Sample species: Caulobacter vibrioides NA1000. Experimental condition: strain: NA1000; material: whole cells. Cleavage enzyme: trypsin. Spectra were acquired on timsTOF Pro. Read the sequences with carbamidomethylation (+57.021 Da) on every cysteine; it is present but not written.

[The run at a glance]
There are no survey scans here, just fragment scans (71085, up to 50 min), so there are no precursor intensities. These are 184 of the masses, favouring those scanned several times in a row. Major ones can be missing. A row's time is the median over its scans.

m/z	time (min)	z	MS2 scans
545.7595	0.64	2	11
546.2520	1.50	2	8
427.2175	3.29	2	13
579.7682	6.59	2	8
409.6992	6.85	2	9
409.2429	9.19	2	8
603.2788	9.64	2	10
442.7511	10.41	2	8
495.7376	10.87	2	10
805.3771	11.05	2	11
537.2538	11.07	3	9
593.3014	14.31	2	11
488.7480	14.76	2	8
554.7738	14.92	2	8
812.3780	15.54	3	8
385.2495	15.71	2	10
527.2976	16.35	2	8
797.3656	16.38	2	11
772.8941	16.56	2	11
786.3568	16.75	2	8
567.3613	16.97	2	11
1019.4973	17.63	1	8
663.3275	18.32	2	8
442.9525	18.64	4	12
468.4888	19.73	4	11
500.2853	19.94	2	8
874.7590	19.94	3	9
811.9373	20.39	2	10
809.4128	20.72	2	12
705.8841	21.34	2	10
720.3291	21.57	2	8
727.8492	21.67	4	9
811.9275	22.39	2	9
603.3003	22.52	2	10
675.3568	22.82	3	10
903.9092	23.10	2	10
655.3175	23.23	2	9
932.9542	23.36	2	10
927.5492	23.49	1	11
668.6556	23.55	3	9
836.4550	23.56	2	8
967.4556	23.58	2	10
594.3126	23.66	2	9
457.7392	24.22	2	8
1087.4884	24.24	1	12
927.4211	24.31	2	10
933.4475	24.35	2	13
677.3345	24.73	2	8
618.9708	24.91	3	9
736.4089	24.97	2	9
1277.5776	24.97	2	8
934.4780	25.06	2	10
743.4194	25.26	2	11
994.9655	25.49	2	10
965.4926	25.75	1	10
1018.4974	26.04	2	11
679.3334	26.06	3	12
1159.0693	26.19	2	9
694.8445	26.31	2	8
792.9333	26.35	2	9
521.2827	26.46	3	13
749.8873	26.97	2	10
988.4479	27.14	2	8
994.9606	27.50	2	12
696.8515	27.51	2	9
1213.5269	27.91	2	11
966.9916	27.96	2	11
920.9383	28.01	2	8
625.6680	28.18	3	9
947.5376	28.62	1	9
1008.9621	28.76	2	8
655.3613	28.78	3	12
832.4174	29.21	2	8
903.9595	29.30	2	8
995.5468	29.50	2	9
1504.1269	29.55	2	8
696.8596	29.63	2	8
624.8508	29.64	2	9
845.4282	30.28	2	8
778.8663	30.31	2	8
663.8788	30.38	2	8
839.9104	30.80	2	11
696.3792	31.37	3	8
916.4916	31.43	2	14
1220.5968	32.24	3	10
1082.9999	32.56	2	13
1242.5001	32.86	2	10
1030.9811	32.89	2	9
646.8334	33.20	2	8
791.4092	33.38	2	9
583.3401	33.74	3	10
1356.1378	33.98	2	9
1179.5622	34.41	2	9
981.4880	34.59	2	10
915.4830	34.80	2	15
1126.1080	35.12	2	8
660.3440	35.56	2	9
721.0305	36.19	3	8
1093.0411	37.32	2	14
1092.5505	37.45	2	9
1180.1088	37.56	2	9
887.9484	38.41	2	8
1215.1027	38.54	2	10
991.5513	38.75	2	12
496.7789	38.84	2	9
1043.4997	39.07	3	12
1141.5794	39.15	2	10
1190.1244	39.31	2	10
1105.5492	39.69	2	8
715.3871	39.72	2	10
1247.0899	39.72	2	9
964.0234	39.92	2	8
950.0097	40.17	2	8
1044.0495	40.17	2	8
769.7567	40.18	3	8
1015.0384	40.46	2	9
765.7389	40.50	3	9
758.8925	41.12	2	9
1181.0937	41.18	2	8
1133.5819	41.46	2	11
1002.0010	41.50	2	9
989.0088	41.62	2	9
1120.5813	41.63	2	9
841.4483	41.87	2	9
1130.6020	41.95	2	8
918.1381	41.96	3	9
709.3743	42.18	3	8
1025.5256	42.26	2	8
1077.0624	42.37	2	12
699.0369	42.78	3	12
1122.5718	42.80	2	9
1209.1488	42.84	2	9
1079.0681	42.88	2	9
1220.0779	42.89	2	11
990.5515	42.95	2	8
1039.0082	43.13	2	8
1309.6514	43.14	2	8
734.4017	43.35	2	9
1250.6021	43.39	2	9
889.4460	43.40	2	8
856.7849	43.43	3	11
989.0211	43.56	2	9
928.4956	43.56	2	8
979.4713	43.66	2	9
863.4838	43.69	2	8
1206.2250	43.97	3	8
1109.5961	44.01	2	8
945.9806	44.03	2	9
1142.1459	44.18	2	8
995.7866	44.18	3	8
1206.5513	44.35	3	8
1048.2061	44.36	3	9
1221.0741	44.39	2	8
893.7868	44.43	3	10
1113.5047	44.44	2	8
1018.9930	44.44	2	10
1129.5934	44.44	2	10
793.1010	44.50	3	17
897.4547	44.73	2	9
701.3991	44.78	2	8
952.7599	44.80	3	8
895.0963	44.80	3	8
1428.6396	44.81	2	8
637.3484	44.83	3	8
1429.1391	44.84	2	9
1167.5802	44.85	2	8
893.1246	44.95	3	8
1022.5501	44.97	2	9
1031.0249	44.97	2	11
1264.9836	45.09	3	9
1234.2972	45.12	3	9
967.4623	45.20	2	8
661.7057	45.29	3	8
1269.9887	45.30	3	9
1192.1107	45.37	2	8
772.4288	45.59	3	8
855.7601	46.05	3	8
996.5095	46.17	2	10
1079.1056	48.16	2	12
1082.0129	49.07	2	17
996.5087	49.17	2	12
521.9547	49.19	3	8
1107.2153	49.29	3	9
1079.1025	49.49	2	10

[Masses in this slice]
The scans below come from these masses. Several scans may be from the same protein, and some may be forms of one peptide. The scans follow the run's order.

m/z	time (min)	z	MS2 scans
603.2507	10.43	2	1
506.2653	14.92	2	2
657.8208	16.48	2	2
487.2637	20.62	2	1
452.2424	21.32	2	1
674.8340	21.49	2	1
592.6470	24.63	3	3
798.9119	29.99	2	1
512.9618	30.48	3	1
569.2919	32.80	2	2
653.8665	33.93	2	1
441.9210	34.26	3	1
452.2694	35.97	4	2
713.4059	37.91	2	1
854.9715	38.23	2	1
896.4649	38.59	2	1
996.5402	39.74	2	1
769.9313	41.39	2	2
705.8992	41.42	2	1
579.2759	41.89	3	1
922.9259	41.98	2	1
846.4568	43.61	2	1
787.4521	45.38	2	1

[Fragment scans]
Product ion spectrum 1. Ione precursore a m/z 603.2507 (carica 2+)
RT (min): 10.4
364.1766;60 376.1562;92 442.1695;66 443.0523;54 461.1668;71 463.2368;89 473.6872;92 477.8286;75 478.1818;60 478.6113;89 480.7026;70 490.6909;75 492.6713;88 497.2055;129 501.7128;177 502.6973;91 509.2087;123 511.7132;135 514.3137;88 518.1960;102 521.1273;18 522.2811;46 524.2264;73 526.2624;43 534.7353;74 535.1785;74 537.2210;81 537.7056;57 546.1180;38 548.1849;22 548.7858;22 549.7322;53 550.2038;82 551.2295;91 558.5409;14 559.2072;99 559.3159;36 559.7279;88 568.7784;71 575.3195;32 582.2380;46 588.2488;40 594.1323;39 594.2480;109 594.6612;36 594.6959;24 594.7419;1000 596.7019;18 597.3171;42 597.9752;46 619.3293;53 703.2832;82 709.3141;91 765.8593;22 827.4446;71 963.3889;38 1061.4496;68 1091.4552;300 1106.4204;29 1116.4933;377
Best match: no reliable match

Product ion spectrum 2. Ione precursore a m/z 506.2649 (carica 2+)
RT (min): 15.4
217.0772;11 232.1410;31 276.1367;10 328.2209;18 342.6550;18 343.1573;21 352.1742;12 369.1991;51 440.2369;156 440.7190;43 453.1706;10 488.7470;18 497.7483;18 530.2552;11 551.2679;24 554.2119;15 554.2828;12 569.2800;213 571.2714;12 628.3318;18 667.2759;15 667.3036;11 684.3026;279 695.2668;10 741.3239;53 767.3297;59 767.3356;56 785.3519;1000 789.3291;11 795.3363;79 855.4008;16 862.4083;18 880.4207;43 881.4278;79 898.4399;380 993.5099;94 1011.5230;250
Best match: LLFDAGYGR, probability 0.70
Source protein: Metallo-beta-lactamase domain-containing protein (B7Z12_07410, A0A258D8C4), if the peptide is right
Fragment assignments: {"232.1410": "y2", "440.7190": "y8-H2O 2+", "497.7483": "precursor-NH3 2+", "767.3356": "y7-H2O", "785.3519": "y7", "880.4207": "y8-H2O", "881.4278": "y8-NH3", "898.4399": "y8", "1011.5230": "precursor"}

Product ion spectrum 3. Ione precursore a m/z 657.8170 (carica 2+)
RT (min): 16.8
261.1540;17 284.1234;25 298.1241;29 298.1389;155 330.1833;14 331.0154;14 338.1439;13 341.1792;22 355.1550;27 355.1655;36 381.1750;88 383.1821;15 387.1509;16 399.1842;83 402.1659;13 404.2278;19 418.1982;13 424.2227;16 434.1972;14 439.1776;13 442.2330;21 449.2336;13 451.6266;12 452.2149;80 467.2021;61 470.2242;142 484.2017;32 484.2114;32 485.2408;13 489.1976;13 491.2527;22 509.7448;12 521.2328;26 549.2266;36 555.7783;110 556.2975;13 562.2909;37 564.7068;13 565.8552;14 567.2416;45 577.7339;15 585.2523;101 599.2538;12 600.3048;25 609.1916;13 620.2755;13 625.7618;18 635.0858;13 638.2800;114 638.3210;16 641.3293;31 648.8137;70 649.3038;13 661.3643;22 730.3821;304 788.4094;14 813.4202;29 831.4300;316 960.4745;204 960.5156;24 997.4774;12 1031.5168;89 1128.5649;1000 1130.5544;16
Best match: DAPAETAPASASAR, probability 0.99
Source protein: RND family efflux transporter, MFP subunit (CCNA_03300, A0A0H3CC02)
Fragment assignments: {"284.1234": "b3", "298.1389": "int PAE", "330.1833": "y7 2+", "341.1792": "int TAPA", "355.1655": "b4", "399.1842": "int PAET", "404.2278": "y4", "470.2242": "int PAETA", "484.2017": "b5", "491.2527": "y5", "555.7783": "y12-H2O 2+", "562.2909": "y6", "567.2416": "b6-H2O", "585.2523": "b6", "600.3048": "y13 2+", "638.2800": "b7-H2O", "641.3293": "y7-H2O", "648.8137": "precursor-H2O 2+", "649.3038": "precursor-NH3 2+", "730.3821": "y8", "813.4202": "y9-H2O", "831.4300": "y9", "960.4745": "y10", "1031.5168": "y11", "1128.5649": "y12"}

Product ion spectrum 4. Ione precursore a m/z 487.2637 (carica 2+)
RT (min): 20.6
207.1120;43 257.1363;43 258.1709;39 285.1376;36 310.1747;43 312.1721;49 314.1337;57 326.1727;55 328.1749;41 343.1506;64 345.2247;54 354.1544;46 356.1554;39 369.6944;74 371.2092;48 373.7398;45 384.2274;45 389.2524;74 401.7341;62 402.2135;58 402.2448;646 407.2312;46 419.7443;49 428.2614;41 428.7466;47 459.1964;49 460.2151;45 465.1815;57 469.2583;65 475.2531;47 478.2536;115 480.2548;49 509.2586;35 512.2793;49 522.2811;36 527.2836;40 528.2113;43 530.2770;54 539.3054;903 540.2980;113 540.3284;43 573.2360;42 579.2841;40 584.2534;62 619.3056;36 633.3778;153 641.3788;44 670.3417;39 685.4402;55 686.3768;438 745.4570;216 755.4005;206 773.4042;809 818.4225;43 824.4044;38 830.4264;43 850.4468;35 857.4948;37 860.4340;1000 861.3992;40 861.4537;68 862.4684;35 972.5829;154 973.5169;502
Best match: LSSFHGGLR, probability 0.99
Source protein: LytR/AlgR-family transcriptional regulator (CCNA_00586, A0A0H3C432)
Fragment assignments: {"345.2247": "y3", "402.2448": "y4", "459.1964": "int SSFH", "478.2536": "precursor-H2O 2+", "522.2811": "y5-NH3", "539.3054": "y5", "686.3768": "y6", "755.4005": "y7-H2O", "773.4042": "y7", "860.4340": "y8", "973.5169": "precursor"}

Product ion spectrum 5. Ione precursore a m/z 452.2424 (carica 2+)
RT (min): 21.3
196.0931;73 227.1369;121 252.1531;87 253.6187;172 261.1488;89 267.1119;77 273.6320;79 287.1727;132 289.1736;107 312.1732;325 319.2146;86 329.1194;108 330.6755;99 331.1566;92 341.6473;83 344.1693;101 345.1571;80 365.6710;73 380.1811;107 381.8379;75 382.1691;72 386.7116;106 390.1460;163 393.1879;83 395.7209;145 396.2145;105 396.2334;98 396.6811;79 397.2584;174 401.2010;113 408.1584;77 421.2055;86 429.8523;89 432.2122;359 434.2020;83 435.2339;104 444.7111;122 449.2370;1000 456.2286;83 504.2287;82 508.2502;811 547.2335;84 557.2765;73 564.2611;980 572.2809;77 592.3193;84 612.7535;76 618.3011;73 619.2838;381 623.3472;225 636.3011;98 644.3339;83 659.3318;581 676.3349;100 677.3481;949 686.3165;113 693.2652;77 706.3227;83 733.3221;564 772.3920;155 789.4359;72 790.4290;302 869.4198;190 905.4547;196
Best match: [Acetyl]-ALLDHHR, probability 0.99
Source protein: Uncharacterized protein (CCNA_01120, A0A0H3C8P6)
Fragment assignments: {"227.1369": "b2", "273.6320": "y4-H2O 2+", "312.1732": "y2", "386.7116": "y6-H2O 2+", "395.7209": "y6 2+", "432.2122": "y3-NH3", "449.2370": "y3", "547.2335": "y4-NH3", "564.2611": "y4", "592.3193": "b5", "659.3318": "y5-H2O", "677.3481": "y5", "790.4290": "y6"}

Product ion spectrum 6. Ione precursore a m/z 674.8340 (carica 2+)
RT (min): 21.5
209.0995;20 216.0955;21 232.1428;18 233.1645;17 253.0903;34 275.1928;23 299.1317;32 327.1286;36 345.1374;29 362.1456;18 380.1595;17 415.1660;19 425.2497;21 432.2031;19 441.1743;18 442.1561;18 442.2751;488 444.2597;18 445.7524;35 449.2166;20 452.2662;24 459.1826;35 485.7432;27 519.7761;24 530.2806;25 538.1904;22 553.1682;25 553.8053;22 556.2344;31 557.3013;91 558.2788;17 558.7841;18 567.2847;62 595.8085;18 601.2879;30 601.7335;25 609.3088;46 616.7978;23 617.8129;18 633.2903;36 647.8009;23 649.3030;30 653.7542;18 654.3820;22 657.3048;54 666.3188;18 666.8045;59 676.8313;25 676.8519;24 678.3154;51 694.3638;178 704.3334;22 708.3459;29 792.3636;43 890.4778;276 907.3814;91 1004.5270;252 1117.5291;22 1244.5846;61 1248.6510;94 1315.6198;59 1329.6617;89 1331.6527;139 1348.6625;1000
Best match: NTENPVHDPIGR, probability 0.60; else NTENPVHDPLGR, probability 0.35
Source protein: Dioxygenase (CCNA_00815, A0A0H3C6L9)
Fragment assignments (best match): {"216.0955": "b2", "232.1428": "y2", "253.0903": "int HD", "327.1286": "b3-H2O", "345.1374": "b3", "425.2497": "y4-NH3", "441.1743": "b4-H2O", "442.1561": "b4-NH3", "442.2751": "y4", "445.7524": "y8 2+", "449.2166": "int PVHD", "459.1826": "b4", "556.2344": "b5", "557.3013": "y5", "558.2788": "y10-H2O 2+", "558.7841": "y10-NH3 2+", "567.2847": "y10 2+", "609.3088": "y11-NH3 2+", "617.8129": "y11 2+", "666.3188": "precursor-NH3 2+", "694.3638": "y6", "792.3636": "b7", "890.4778": "y8", "907.3814": "b8", "1004.5270": "y9", "1117.5291": "b10", "1348.6625": "precursor"}

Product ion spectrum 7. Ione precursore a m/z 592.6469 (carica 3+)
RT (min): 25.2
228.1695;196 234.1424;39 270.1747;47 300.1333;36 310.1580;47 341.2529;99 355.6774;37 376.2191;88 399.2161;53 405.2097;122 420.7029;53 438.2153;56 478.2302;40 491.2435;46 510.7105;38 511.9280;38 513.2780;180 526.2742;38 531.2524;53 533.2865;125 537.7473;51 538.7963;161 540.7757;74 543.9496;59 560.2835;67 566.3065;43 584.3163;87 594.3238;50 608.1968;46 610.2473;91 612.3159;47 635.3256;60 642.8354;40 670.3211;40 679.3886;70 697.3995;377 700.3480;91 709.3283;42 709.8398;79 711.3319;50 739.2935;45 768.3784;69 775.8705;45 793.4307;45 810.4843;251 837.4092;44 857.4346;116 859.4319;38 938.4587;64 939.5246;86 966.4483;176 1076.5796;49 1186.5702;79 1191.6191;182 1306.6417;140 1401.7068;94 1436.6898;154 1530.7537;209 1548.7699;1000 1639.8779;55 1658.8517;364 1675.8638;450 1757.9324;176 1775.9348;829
Best match: VKLEN[Deamidated]DHEIIAHTAGK, probability 0.98
Source protein: Translation initiation factor IF-1 (infA, Q9A5V4)
Fragment assignments: {"228.1695": "b2", "341.2529": "b3", "376.2191": "y4", "513.2780": "y5", "538.7963": "y10 2+", "566.3065": "y6-H2O", "584.3163": "y6", "679.3886": "y7-H2O", "697.3995": "y7", "700.3480": "b6", "709.3283": "y13-H2O 2+", "709.8398": "y13-NH3 2+", "810.4843": "y8", "837.4092": "b7", "938.4587": "a8", "939.5246": "y9", "966.4483": "b8", "1076.5796": "y10", "1191.6191": "y11", "1306.6417": "y12", "1530.7537": "y14-H2O", "1548.7699": "y14", "1658.8517": "y15-H2O", "1775.9348": "precursor"}

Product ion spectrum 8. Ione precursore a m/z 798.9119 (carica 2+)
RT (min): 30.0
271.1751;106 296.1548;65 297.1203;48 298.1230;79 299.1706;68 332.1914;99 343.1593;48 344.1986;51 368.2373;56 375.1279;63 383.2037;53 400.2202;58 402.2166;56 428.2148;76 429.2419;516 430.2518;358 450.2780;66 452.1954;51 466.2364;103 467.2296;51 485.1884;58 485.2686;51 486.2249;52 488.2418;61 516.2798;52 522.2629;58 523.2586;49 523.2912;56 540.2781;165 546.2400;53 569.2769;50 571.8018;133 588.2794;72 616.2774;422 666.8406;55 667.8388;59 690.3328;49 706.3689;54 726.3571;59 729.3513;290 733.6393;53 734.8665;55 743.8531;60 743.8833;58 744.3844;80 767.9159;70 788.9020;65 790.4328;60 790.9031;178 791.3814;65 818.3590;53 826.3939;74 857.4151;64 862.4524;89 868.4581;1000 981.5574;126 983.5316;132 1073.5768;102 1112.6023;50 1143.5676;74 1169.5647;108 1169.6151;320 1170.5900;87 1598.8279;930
Best match: GGALEGMIPARDPNAK, probability 0.99
Source protein: Alpha/beta hydrolase family protein (CCNA_00901, A0A0H3C6S1)
Fragment assignments: {"271.1751": "a4", "299.1706": "b4", "332.1914": "y3", "400.2202": "a5", "428.2148": "b5", "429.2419": "y4", "467.2296": "b6-H2O", "588.2794": "a7", "616.2774": "b7", "690.3328": "b14 2+", "706.3689": "y13 2+", "729.3513": "b8", "868.4581": "y8", "981.5574": "y9", "1112.6023": "y10", "1169.6151": "y11"}

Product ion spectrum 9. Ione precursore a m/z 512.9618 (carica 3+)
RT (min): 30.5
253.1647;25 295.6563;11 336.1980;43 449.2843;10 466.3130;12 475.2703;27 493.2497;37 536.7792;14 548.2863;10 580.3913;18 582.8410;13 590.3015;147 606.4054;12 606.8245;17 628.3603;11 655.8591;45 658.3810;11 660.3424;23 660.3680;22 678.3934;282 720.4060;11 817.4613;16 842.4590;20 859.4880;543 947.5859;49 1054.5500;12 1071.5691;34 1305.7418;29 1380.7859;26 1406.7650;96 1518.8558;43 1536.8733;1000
Best match: LPVRPDLRPGGFGR, probability 0.90
Source protein: RND family efflux transporter, MFP subunit (CCNA_03300, A0A0H3CC02)
Fragment assignments: {"295.6563": "y6 2+", "449.2843": "b4-NH3", "466.3130": "b4", "475.2703": "y13 3+", "493.2497": "y5", "590.3015": "y6", "678.3934": "b6", "842.4590": "y8-NH3", "859.4880": "y8", "947.5859": "b8", "1054.5500": "y10-NH3", "1071.5691": "y10", "1305.7418": "b12", "1406.7650": "y13-NH3", "1536.8733": "precursor"}

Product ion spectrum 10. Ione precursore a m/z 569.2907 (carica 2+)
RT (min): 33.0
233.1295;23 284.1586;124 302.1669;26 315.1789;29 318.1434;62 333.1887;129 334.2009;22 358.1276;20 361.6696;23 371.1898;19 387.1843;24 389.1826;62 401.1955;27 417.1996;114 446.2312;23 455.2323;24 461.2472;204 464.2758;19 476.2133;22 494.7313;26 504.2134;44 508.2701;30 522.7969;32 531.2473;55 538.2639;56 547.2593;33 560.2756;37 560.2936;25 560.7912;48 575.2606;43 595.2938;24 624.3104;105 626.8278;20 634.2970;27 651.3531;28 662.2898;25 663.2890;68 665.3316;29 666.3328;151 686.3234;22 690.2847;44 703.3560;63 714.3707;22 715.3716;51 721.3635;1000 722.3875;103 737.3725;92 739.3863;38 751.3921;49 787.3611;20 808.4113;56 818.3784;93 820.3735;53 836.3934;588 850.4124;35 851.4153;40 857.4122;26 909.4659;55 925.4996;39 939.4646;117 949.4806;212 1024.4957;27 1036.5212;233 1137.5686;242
Best match: TPTTAASFWR, probability 0.80
Source protein: Alpha/beta hydrolase family protein (CCNA_00901, A0A0H3C6S1), if the peptide is right
Fragment assignments: {"401.1955": "b4", "508.2701": "y3", "560.2756": "precursor-H2O 2+", "595.2938": "y4", "666.3328": "y5", "737.3725": "y6", "939.4646": "y8", "1036.5212": "y9", "1137.5686": "precursor"}
Another precursor seems to contribute: TSIDPYGAWK/2 at m/z 569.28, with y2 333.1887, b4 417.1996, y4 461.2472, y5 624.3104, y6 721.3635, y7 836.3934, y8 949.4806

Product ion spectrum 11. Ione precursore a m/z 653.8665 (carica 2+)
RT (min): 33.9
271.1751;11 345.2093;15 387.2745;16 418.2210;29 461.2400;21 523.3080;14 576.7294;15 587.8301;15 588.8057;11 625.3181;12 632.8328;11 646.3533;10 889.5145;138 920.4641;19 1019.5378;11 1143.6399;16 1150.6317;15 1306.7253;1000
Best match: FNRPLYEVLR, probability 0.90
Source protein: Amino acid efflux permease (CCNA_02092, A0A0H3C9H5)
Fragment assignments: {"271.1751": "y2-NH3", "387.2745": "y3", "418.2210": "b3", "523.3080": "y8 2+", "889.5145": "y7", "920.4641": "b7", "1019.5378": "b8", "1306.7253": "precursor"}

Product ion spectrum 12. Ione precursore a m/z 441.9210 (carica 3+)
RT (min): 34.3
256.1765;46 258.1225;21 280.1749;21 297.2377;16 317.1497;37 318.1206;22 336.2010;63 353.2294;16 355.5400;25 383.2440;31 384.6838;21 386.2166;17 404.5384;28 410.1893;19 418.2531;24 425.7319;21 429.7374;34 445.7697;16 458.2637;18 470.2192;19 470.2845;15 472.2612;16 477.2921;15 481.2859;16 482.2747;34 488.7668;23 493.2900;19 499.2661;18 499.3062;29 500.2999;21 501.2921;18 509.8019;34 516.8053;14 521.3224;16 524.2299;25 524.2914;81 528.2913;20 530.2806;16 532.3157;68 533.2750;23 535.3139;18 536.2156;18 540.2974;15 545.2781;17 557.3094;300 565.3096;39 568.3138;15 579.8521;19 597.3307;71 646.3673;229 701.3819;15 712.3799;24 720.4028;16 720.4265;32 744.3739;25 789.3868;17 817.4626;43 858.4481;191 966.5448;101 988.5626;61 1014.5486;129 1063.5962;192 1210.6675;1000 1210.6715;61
Best match: LPVRPDLRPGGF, probability 0.99
Source protein: RND family efflux transporter, MFP subunit (CCNA_03300, A0A0H3CC02)
Fragment assignments: {"256.1765": "int VR", "353.2294": "int PVR", "482.2747": "int RPDL", "499.2661": "y9-NH3 2+", "557.3094": "y10 2+", "565.3096": "int PVRPD", "597.3307": "y11-NH3 2+", "646.3673": "y6", "744.3739": "y7-NH3", "858.4481": "y8", "1014.5486": "y9", "1210.6675": "y11"}

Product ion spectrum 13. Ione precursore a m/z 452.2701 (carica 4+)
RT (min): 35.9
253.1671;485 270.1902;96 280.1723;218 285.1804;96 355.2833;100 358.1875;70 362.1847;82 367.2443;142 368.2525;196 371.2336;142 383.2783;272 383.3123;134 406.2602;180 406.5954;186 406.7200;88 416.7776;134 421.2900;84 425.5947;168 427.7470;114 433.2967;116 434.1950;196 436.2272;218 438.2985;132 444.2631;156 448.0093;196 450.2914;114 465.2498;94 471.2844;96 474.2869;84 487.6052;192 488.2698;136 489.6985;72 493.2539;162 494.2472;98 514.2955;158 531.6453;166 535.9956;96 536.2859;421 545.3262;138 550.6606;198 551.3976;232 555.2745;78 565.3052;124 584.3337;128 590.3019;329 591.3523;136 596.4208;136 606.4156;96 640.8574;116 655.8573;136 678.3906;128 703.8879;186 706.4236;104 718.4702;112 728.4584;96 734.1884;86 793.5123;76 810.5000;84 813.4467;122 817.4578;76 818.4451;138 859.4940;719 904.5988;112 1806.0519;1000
Compared with scan 9, this peptide measures about 269.19 Da heavier. The peaks in common include that scan's y5, y6 and y8.
Best match: IRLPVRPDLRPGGFGR, probability 0.99
Source protein: RND family efflux transporter, MFP subunit (CCNA_03300, A0A0H3CC02)
Fragment assignments: {"253.1671": "b2-NH3", "270.1902": "b2", "355.2833": "a3", "362.1847": "y3-NH3", "367.2443": "int RLP", "368.2525": "b6 2+", "383.2783": "b3", "406.2602": "b10 3+", "406.5954": "b10 3+ M+1", "416.7776": "b7 2+", "436.2272": "y4", "448.0093": "precursor-NH3 4+", "474.2869": "b8 2+", "493.2539": "y5", "536.2859": "y10 2+", "565.3052": "int PVRPD", "590.3019": "y6", "678.3906": "int PVRPDL", "703.8879": "y13-NH3 2+", "718.4702": "b6-NH3", "859.4940": "y8", "1806.0519": "precursor"}

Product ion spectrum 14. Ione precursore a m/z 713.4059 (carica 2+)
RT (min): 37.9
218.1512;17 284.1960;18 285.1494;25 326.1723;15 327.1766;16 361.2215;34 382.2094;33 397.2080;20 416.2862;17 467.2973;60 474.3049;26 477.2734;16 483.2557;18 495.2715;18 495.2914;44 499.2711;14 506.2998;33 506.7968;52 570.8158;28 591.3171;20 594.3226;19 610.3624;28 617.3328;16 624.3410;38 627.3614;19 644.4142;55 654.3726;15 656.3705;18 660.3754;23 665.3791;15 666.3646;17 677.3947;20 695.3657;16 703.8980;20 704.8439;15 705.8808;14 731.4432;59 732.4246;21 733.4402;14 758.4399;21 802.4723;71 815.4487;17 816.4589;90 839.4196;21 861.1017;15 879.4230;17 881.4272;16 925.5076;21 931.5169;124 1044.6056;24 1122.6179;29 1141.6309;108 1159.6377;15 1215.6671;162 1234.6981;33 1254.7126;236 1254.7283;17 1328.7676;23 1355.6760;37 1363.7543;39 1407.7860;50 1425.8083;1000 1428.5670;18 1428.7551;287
Best match: PLGGGIEASGLLVSR, probability 0.99
Source protein: RND family efflux transporter, MFP subunit (CCNA_03300, A0A0H3CC02)
Fragment assignments: {"284.1960": "int GLL", "361.2215": "y3", "382.2094": "b5", "467.2973": "a6", "474.3049": "y4", "477.2734": "b6-H2O", "495.2914": "b6", "570.8158": "y12-H2O 2+", "624.3410": "b7", "644.4142": "y6", "656.3705": "y14-NH3 2+", "695.3657": "b8", "731.4432": "y7", "802.4723": "y8", "839.4196": "b10", "931.5169": "y9", "1044.6056": "y10", "1141.6309": "y12-NH3", "1215.6671": "y13", "1328.7676": "y14", "1425.8083": "precursor"}

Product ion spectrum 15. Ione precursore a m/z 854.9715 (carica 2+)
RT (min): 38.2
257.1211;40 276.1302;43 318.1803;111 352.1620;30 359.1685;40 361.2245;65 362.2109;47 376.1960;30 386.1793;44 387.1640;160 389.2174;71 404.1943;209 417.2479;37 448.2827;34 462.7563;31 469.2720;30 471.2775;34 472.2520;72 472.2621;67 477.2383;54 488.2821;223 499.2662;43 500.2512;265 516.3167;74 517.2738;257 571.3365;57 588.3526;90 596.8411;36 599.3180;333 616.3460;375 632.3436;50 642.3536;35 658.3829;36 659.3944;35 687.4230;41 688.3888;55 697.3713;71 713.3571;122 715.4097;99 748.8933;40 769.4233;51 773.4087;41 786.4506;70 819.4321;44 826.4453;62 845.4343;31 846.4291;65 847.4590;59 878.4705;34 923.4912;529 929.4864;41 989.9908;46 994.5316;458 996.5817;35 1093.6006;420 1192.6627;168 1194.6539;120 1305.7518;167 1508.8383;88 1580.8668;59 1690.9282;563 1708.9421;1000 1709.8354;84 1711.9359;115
Best match: QAGFLVVAPLHVDSQK, probability 0.99
Source protein: Alpha/beta hydrolase family protein (CCNA_00901, A0A0H3C6S1)
Fragment assignments: {"257.1211": "b3", "318.1803": "int GFL", "352.1620": "int HVD", "376.1960": "a4", "386.1793": "b4-H2O", "387.1640": "b4-NH3", "389.2174": "int AGFL", "404.1943": "b4", "417.2479": "int GFLV", "477.2383": "y4", "499.2662": "b5-H2O", "500.2512": "b5-NH3", "517.2738": "b5", "588.3526": "a6", "596.8411": "y11 2+", "599.3180": "b6-NH3", "616.3460": "b6", "687.4230": "a7", "713.3571": "y6", "715.4097": "b7", "769.4233": "b8-NH3", "773.4087": "b15-NH3 2+", "786.4506": "b8", "826.4453": "y7", "923.4912": "y8", "994.5316": "y9", "996.5817": "b10", "1093.6006": "y10", "1192.6627": "y11", "1305.7518": "y12", "1580.8668": "y15", "1708.9421": "precursor"}

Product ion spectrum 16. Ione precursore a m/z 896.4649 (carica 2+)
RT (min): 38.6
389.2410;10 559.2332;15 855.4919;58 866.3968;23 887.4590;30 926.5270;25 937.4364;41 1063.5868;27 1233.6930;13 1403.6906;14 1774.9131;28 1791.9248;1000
Best match: LTNDDGIHAPGLQALEK, probability 0.90
Source protein: 5'-nucleotidase SurE (surE, B8GX52)
Fragment assignments: {"389.2410": "y3", "559.2332": "b5", "855.4919": "y8", "866.3968": "b8", "887.4590": "precursor-H2O 2+", "926.5270": "y9", "937.4364": "b9", "1063.5868": "y10", "1233.6930": "y12", "1403.6906": "b14", "1791.9248": "precursor"}

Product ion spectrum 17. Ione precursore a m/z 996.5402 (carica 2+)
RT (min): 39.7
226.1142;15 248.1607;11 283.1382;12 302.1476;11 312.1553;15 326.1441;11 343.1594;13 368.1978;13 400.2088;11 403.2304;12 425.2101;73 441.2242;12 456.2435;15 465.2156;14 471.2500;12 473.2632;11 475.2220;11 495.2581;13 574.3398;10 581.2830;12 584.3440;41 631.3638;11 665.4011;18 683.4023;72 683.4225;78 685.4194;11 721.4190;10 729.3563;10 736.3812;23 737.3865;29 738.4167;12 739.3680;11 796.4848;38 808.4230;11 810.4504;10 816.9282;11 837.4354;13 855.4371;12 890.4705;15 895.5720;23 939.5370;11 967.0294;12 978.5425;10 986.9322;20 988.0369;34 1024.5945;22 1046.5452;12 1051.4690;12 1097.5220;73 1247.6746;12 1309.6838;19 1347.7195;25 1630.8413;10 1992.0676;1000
Best match: VLAGDKVLVEMTPYDLTK, probability 0.99
Source protein: Translation initiation factor IF-1 (infA, Q9A5V4)
Fragment assignments: {"248.1607": "y2", "456.2435": "b5", "584.3440": "b6", "665.4011": "b7-H2O", "683.4023": "b7", "736.3812": "y6", "796.4848": "b8", "837.4354": "y7", "890.4705": "y16 2+", "895.5720": "b9", "988.0369": "precursor-NH3 2+", "1024.5945": "b10", "1097.5220": "y9", "1309.6838": "y11", "1992.0676": "precursor"}

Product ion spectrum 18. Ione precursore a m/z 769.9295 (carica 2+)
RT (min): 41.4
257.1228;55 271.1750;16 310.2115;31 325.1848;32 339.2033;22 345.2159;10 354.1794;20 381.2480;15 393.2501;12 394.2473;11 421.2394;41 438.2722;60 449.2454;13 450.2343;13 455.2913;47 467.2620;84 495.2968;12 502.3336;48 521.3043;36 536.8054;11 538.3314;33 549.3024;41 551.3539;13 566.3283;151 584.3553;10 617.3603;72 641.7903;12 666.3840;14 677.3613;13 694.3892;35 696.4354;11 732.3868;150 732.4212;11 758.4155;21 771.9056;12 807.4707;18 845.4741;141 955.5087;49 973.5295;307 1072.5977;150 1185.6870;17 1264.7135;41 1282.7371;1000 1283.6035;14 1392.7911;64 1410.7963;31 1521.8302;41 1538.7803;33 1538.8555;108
Best match: AGQPLVQLDDTLLR, probability 0.99
Source protein: RND family efflux transporter, MFP subunit (CCNA_03300, A0A0H3CC02)
Fragment assignments: {"257.1228": "b3", "271.1750": "y2-NH3", "310.2115": "int PLV", "339.2033": "int QPL", "354.1794": "b4", "438.2722": "int QPLV", "449.2454": "b5-H2O", "450.2343": "b5-NH3", "467.2620": "b5", "502.3336": "y4", "536.8054": "y9 2+", "538.3314": "a6", "549.3024": "b6-NH3", "551.3539": "int PLVQL", "566.3283": "b6", "617.3603": "y5", "666.3840": "int PLVQLD", "677.3613": "b7-NH3", "694.3892": "b7", "732.3868": "y6", "807.4707": "b8", "845.4741": "y7", "955.5087": "y8-H2O", "973.5295": "y8", "1072.5977": "y9", "1185.6870": "y10", "1264.7135": "y11-H2O", "1282.7371": "y11", "1392.7911": "y12-H2O", "1410.7963": "y12", "1538.8555": "precursor"}

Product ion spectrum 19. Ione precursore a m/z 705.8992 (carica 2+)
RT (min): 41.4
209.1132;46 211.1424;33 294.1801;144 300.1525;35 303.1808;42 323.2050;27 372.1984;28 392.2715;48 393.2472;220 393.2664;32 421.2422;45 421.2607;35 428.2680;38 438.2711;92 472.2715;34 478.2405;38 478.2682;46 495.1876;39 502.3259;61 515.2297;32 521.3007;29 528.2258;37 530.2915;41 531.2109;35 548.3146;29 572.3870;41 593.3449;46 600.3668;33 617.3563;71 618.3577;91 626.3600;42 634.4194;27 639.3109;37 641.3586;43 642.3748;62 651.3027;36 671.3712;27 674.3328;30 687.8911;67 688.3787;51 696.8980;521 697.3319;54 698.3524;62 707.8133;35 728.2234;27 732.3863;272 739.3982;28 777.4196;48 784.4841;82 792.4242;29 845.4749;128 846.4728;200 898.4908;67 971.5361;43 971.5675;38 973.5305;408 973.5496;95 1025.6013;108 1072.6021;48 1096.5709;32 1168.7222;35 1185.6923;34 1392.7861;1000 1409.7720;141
Compared with scan 18, the neutral mass is about 128.06 Da lighter. Shared peaks include scan 18's y4, y5, y6, y7, y8, y9 and y10. Moved by the same mass: scan 18's b6 to 438.2711 (b4 here).
Best match: QPLVQLDDTLLR, probability 0.99
Source protein: RND family efflux transporter, MFP subunit (CCNA_03300, A0A0H3CC02)
Fragment assignments: {"421.2422": "b4-NH3", "438.2711": "b4", "478.2682": "y8-H2O 2+", "502.3259": "y4", "548.3146": "b5-H2O", "593.3449": "y10 2+", "617.3563": "y5", "696.8980": "precursor-H2O 2+", "732.3863": "y6", "777.4196": "b7-NH3", "845.4749": "y7", "973.5305": "y8", "1072.6021": "y9", "1185.6923": "y10"}

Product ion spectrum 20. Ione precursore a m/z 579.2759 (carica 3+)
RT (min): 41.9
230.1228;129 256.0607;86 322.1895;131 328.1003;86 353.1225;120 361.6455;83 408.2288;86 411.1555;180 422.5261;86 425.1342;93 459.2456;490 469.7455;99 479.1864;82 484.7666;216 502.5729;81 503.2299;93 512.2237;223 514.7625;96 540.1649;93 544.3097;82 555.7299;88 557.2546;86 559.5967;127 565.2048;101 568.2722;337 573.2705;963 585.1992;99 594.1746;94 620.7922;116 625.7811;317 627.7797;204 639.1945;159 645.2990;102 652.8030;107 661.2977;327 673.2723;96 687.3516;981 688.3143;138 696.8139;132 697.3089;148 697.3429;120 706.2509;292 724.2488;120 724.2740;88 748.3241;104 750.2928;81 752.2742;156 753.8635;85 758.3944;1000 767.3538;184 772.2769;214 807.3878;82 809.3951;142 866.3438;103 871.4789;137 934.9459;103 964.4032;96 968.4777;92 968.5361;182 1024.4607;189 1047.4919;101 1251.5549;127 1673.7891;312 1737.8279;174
Best match: none found

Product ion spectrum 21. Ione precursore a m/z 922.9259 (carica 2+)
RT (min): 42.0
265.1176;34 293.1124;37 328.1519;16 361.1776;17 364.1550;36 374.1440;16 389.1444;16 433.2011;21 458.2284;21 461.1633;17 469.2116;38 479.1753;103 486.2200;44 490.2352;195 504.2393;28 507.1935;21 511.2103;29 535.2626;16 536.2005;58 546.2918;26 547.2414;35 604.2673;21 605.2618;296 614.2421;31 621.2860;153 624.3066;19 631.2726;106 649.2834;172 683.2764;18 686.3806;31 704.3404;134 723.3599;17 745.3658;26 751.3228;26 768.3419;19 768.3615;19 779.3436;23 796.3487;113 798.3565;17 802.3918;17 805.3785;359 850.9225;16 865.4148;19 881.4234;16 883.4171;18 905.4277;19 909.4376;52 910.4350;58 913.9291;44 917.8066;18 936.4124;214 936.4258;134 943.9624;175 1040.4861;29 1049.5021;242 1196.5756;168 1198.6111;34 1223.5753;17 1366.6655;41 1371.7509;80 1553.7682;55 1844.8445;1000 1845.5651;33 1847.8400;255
Best match: YEADGLFLMTVDSNNR, probability 0.99
Source protein: RND family efflux transporter, MFP subunit (CCNA_03300, A0A0H3CC02)
Fragment assignments: {"265.1176": "a2", "293.1124": "b2", "364.1550": "b3", "461.1633": "b4-H2O", "479.1753": "b4", "490.2352": "y4", "536.2005": "b5", "605.2618": "y5", "621.2860": "a6", "631.2726": "b6-H2O", "649.2834": "b6", "704.3404": "y6", "768.3615": "y14-NH3 2+", "796.3487": "b7", "805.3785": "y7", "909.4376": "b8", "910.4350": "b8 M+1", "913.9291": "precursor-H2O 2+", "936.4258": "y8", "1040.4861": "b9", "1049.5021": "y9", "1196.5756": "y10", "1366.6655": "y12", "1844.8445": "precursor"}

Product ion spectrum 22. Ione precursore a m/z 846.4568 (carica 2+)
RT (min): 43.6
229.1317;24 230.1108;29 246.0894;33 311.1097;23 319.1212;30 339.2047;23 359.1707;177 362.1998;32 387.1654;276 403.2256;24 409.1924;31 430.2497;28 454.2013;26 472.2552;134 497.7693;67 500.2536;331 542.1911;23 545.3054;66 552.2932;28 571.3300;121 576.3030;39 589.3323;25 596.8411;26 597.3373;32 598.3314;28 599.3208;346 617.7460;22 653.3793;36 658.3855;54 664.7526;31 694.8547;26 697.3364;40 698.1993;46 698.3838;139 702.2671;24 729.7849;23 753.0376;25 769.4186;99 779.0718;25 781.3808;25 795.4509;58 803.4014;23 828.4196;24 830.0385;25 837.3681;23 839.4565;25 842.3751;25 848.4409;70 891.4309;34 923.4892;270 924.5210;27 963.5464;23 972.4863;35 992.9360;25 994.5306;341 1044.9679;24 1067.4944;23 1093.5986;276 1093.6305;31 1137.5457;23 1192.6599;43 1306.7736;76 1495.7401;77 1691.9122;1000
Against scan 15, the neutral mass is about 17.03 Da lighter. The peaks in common include that scan's y8, y9, y10, y11 and y11 2+. Moved by the same mass: scan 15's b4 to 387.1654, b5 to 500.2536, b6 to 599.3208, b7 to 698.3838, b8 to 769.4186.
Best match: [Gln->pyro-Glu]-QAGFLVVAPLHVDSQK, probability 0.90
Source protein: Alpha/beta hydrolase family protein (CCNA_00901, A0A0H3C6S1)
Fragment assignments: {"359.1707": "a4", "362.1998": "y3", "387.1654": "b4", "472.2552": "a5", "497.7693": "y9 2+", "500.2536": "b5", "576.3030": "y5", "596.8411": "y11 2+", "597.3373": "y11 2+ M+1", "599.3208": "b6", "653.3793": "y12 2+", "698.3838": "b7", "769.4186": "b8", "923.4892": "y8", "994.5306": "y9", "1093.5986": "y10", "1192.6599": "y11", "1691.9122": "precursor"}

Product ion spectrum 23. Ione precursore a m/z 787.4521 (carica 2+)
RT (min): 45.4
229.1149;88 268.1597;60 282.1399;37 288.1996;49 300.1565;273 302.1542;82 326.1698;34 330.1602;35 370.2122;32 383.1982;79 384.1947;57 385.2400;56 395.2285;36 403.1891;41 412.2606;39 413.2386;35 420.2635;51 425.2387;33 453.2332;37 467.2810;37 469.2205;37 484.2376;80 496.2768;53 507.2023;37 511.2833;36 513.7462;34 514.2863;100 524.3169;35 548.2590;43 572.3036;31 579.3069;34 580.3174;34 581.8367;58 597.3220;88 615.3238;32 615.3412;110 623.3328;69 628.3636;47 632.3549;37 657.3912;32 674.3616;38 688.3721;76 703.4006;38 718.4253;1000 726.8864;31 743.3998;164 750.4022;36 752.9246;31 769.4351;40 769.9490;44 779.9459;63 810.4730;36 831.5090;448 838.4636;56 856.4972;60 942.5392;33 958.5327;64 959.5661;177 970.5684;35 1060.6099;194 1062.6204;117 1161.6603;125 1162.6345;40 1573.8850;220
Best match: LDALTTQLPVSFLR, probability 0.99
Source protein: LytR/AlgR-family transcriptional regulator (CCNA_00586, A0A0H3C432)
Fragment assignments: {"229.1149": "b2", "282.1399": "b3-H2O", "288.1996": "y2", "300.1565": "b3", "395.2285": "b4-H2O", "413.2386": "b4", "496.2768": "b5-H2O", "514.2863": "b5", "597.3220": "b6-H2O", "615.3412": "b6", "718.4253": "y6", "743.3998": "b7", "831.5090": "y7", "838.4636": "b8-H2O", "942.5392": "y8-NH3", "959.5661": "y8", "1060.6099": "y9", "1161.6603": "y10", "1573.8850": "precursor"}

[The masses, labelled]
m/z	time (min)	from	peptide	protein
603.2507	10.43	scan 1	unlabelled	-
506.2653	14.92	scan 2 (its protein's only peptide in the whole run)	LLFDAGYGR (uncertain)	Metallo-beta-lactamase domain-containing protein (A0A258D8C4), if the peptide is right (rests on one peptide)
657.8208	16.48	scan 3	DAPAETAPASASAR	RND family efflux transporter, MFP subunit (A0A0H3CC02)
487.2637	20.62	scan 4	LSSFHGGLR	LytR/AlgR-family transcriptional regulator (A0A0H3C432)
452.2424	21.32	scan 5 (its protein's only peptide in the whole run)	[Acetyl]-ALLDHHR	Uncharacterized protein (A0A0H3C8P6) (rests on one peptide)
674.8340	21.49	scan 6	NTENPVHDPIGR (I or L uncertain)	Dioxygenase (A0A0H3C6L9)
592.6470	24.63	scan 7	VKLEN[Deamidated]DHEIIAHTAGK	infA
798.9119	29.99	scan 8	GGALEGMIPARDPNAK	Alpha/beta hydrolase family protein (A0A0H3C6S1)
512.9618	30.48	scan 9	LPVRPDLRPGGFGR	RND family efflux transporter, MFP subunit (A0A0H3CC02)
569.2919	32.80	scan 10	TPTTAASFWR (uncertain)	Alpha/beta hydrolase family protein (A0A0H3C6S1), if the peptide is right
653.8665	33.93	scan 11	FNRPLYEVLR	Amino acid efflux permease (A0A0H3C9H5)
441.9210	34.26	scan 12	LPVRPDLRPGGF	RND family efflux transporter, MFP subunit (A0A0H3CC02)
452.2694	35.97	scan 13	IRLPVRPDLRPGGFGR	RND family efflux transporter, MFP subunit (A0A0H3CC02)
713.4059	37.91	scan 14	PLGGGIEASGLLVSR	RND family efflux transporter, MFP subunit (A0A0H3CC02)
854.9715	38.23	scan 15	QAGFLVVAPLHVDSQK	Alpha/beta hydrolase family protein (A0A0H3C6S1)
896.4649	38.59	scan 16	LTNDDGIHAPGLQALEK	surE
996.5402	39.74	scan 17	VLAGDKVLVEMTPYDLTK	infA
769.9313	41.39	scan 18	AGQPLVQLDDTLLR	RND family efflux transporter, MFP subunit (A0A0H3CC02)
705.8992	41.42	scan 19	QPLVQLDDTLLR	RND family efflux transporter, MFP subunit (A0A0H3CC02)
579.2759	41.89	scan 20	unlabelled	-
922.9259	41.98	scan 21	YEADGLFLMTVDSNNR	RND family efflux transporter, MFP subunit (A0A0H3CC02)
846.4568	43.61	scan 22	[Gln->pyro-Glu]-QAGFLVVAPLHVDSQK	Alpha/beta hydrolase family protein (A0A0H3C6S1)
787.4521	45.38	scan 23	LDALTTQLPVSFLR	LytR/AlgR-family transcriptional regulator (A0A0H3C432)

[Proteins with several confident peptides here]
- Scans 3, 9, 12, 13, 14, 18, 19 and 21: 8 peptides of RND family efflux transporter, MFP subunit (CCNA_03300, A0A0H3CC02). These scans cover residues 44-57, 68-82, 109-122, 269-284 and 304-319 of its 369 residues.
- Scans 4 and 23: 2 peptides of LytR/AlgR-family transcriptional regulator (CCNA_00586, A0A0H3C432). These scans cover residues 93-101 and 371-384 of its 443 residues.
- Scans 7 and 17: 2 peptides of Translation initiation factor IF-1 (infA, Q9A5V4). These scans cover residues 24-39 and 47-64 of its 72 residues.
- Scans 8, 15 and 22: 2 peptides of Alpha/beta hydrolase family protein (CCNA_00901, A0A0H3C6S1). These scans cover residues 77-92 and 144-159 of its 278 residues. Scan 10 may belong here too.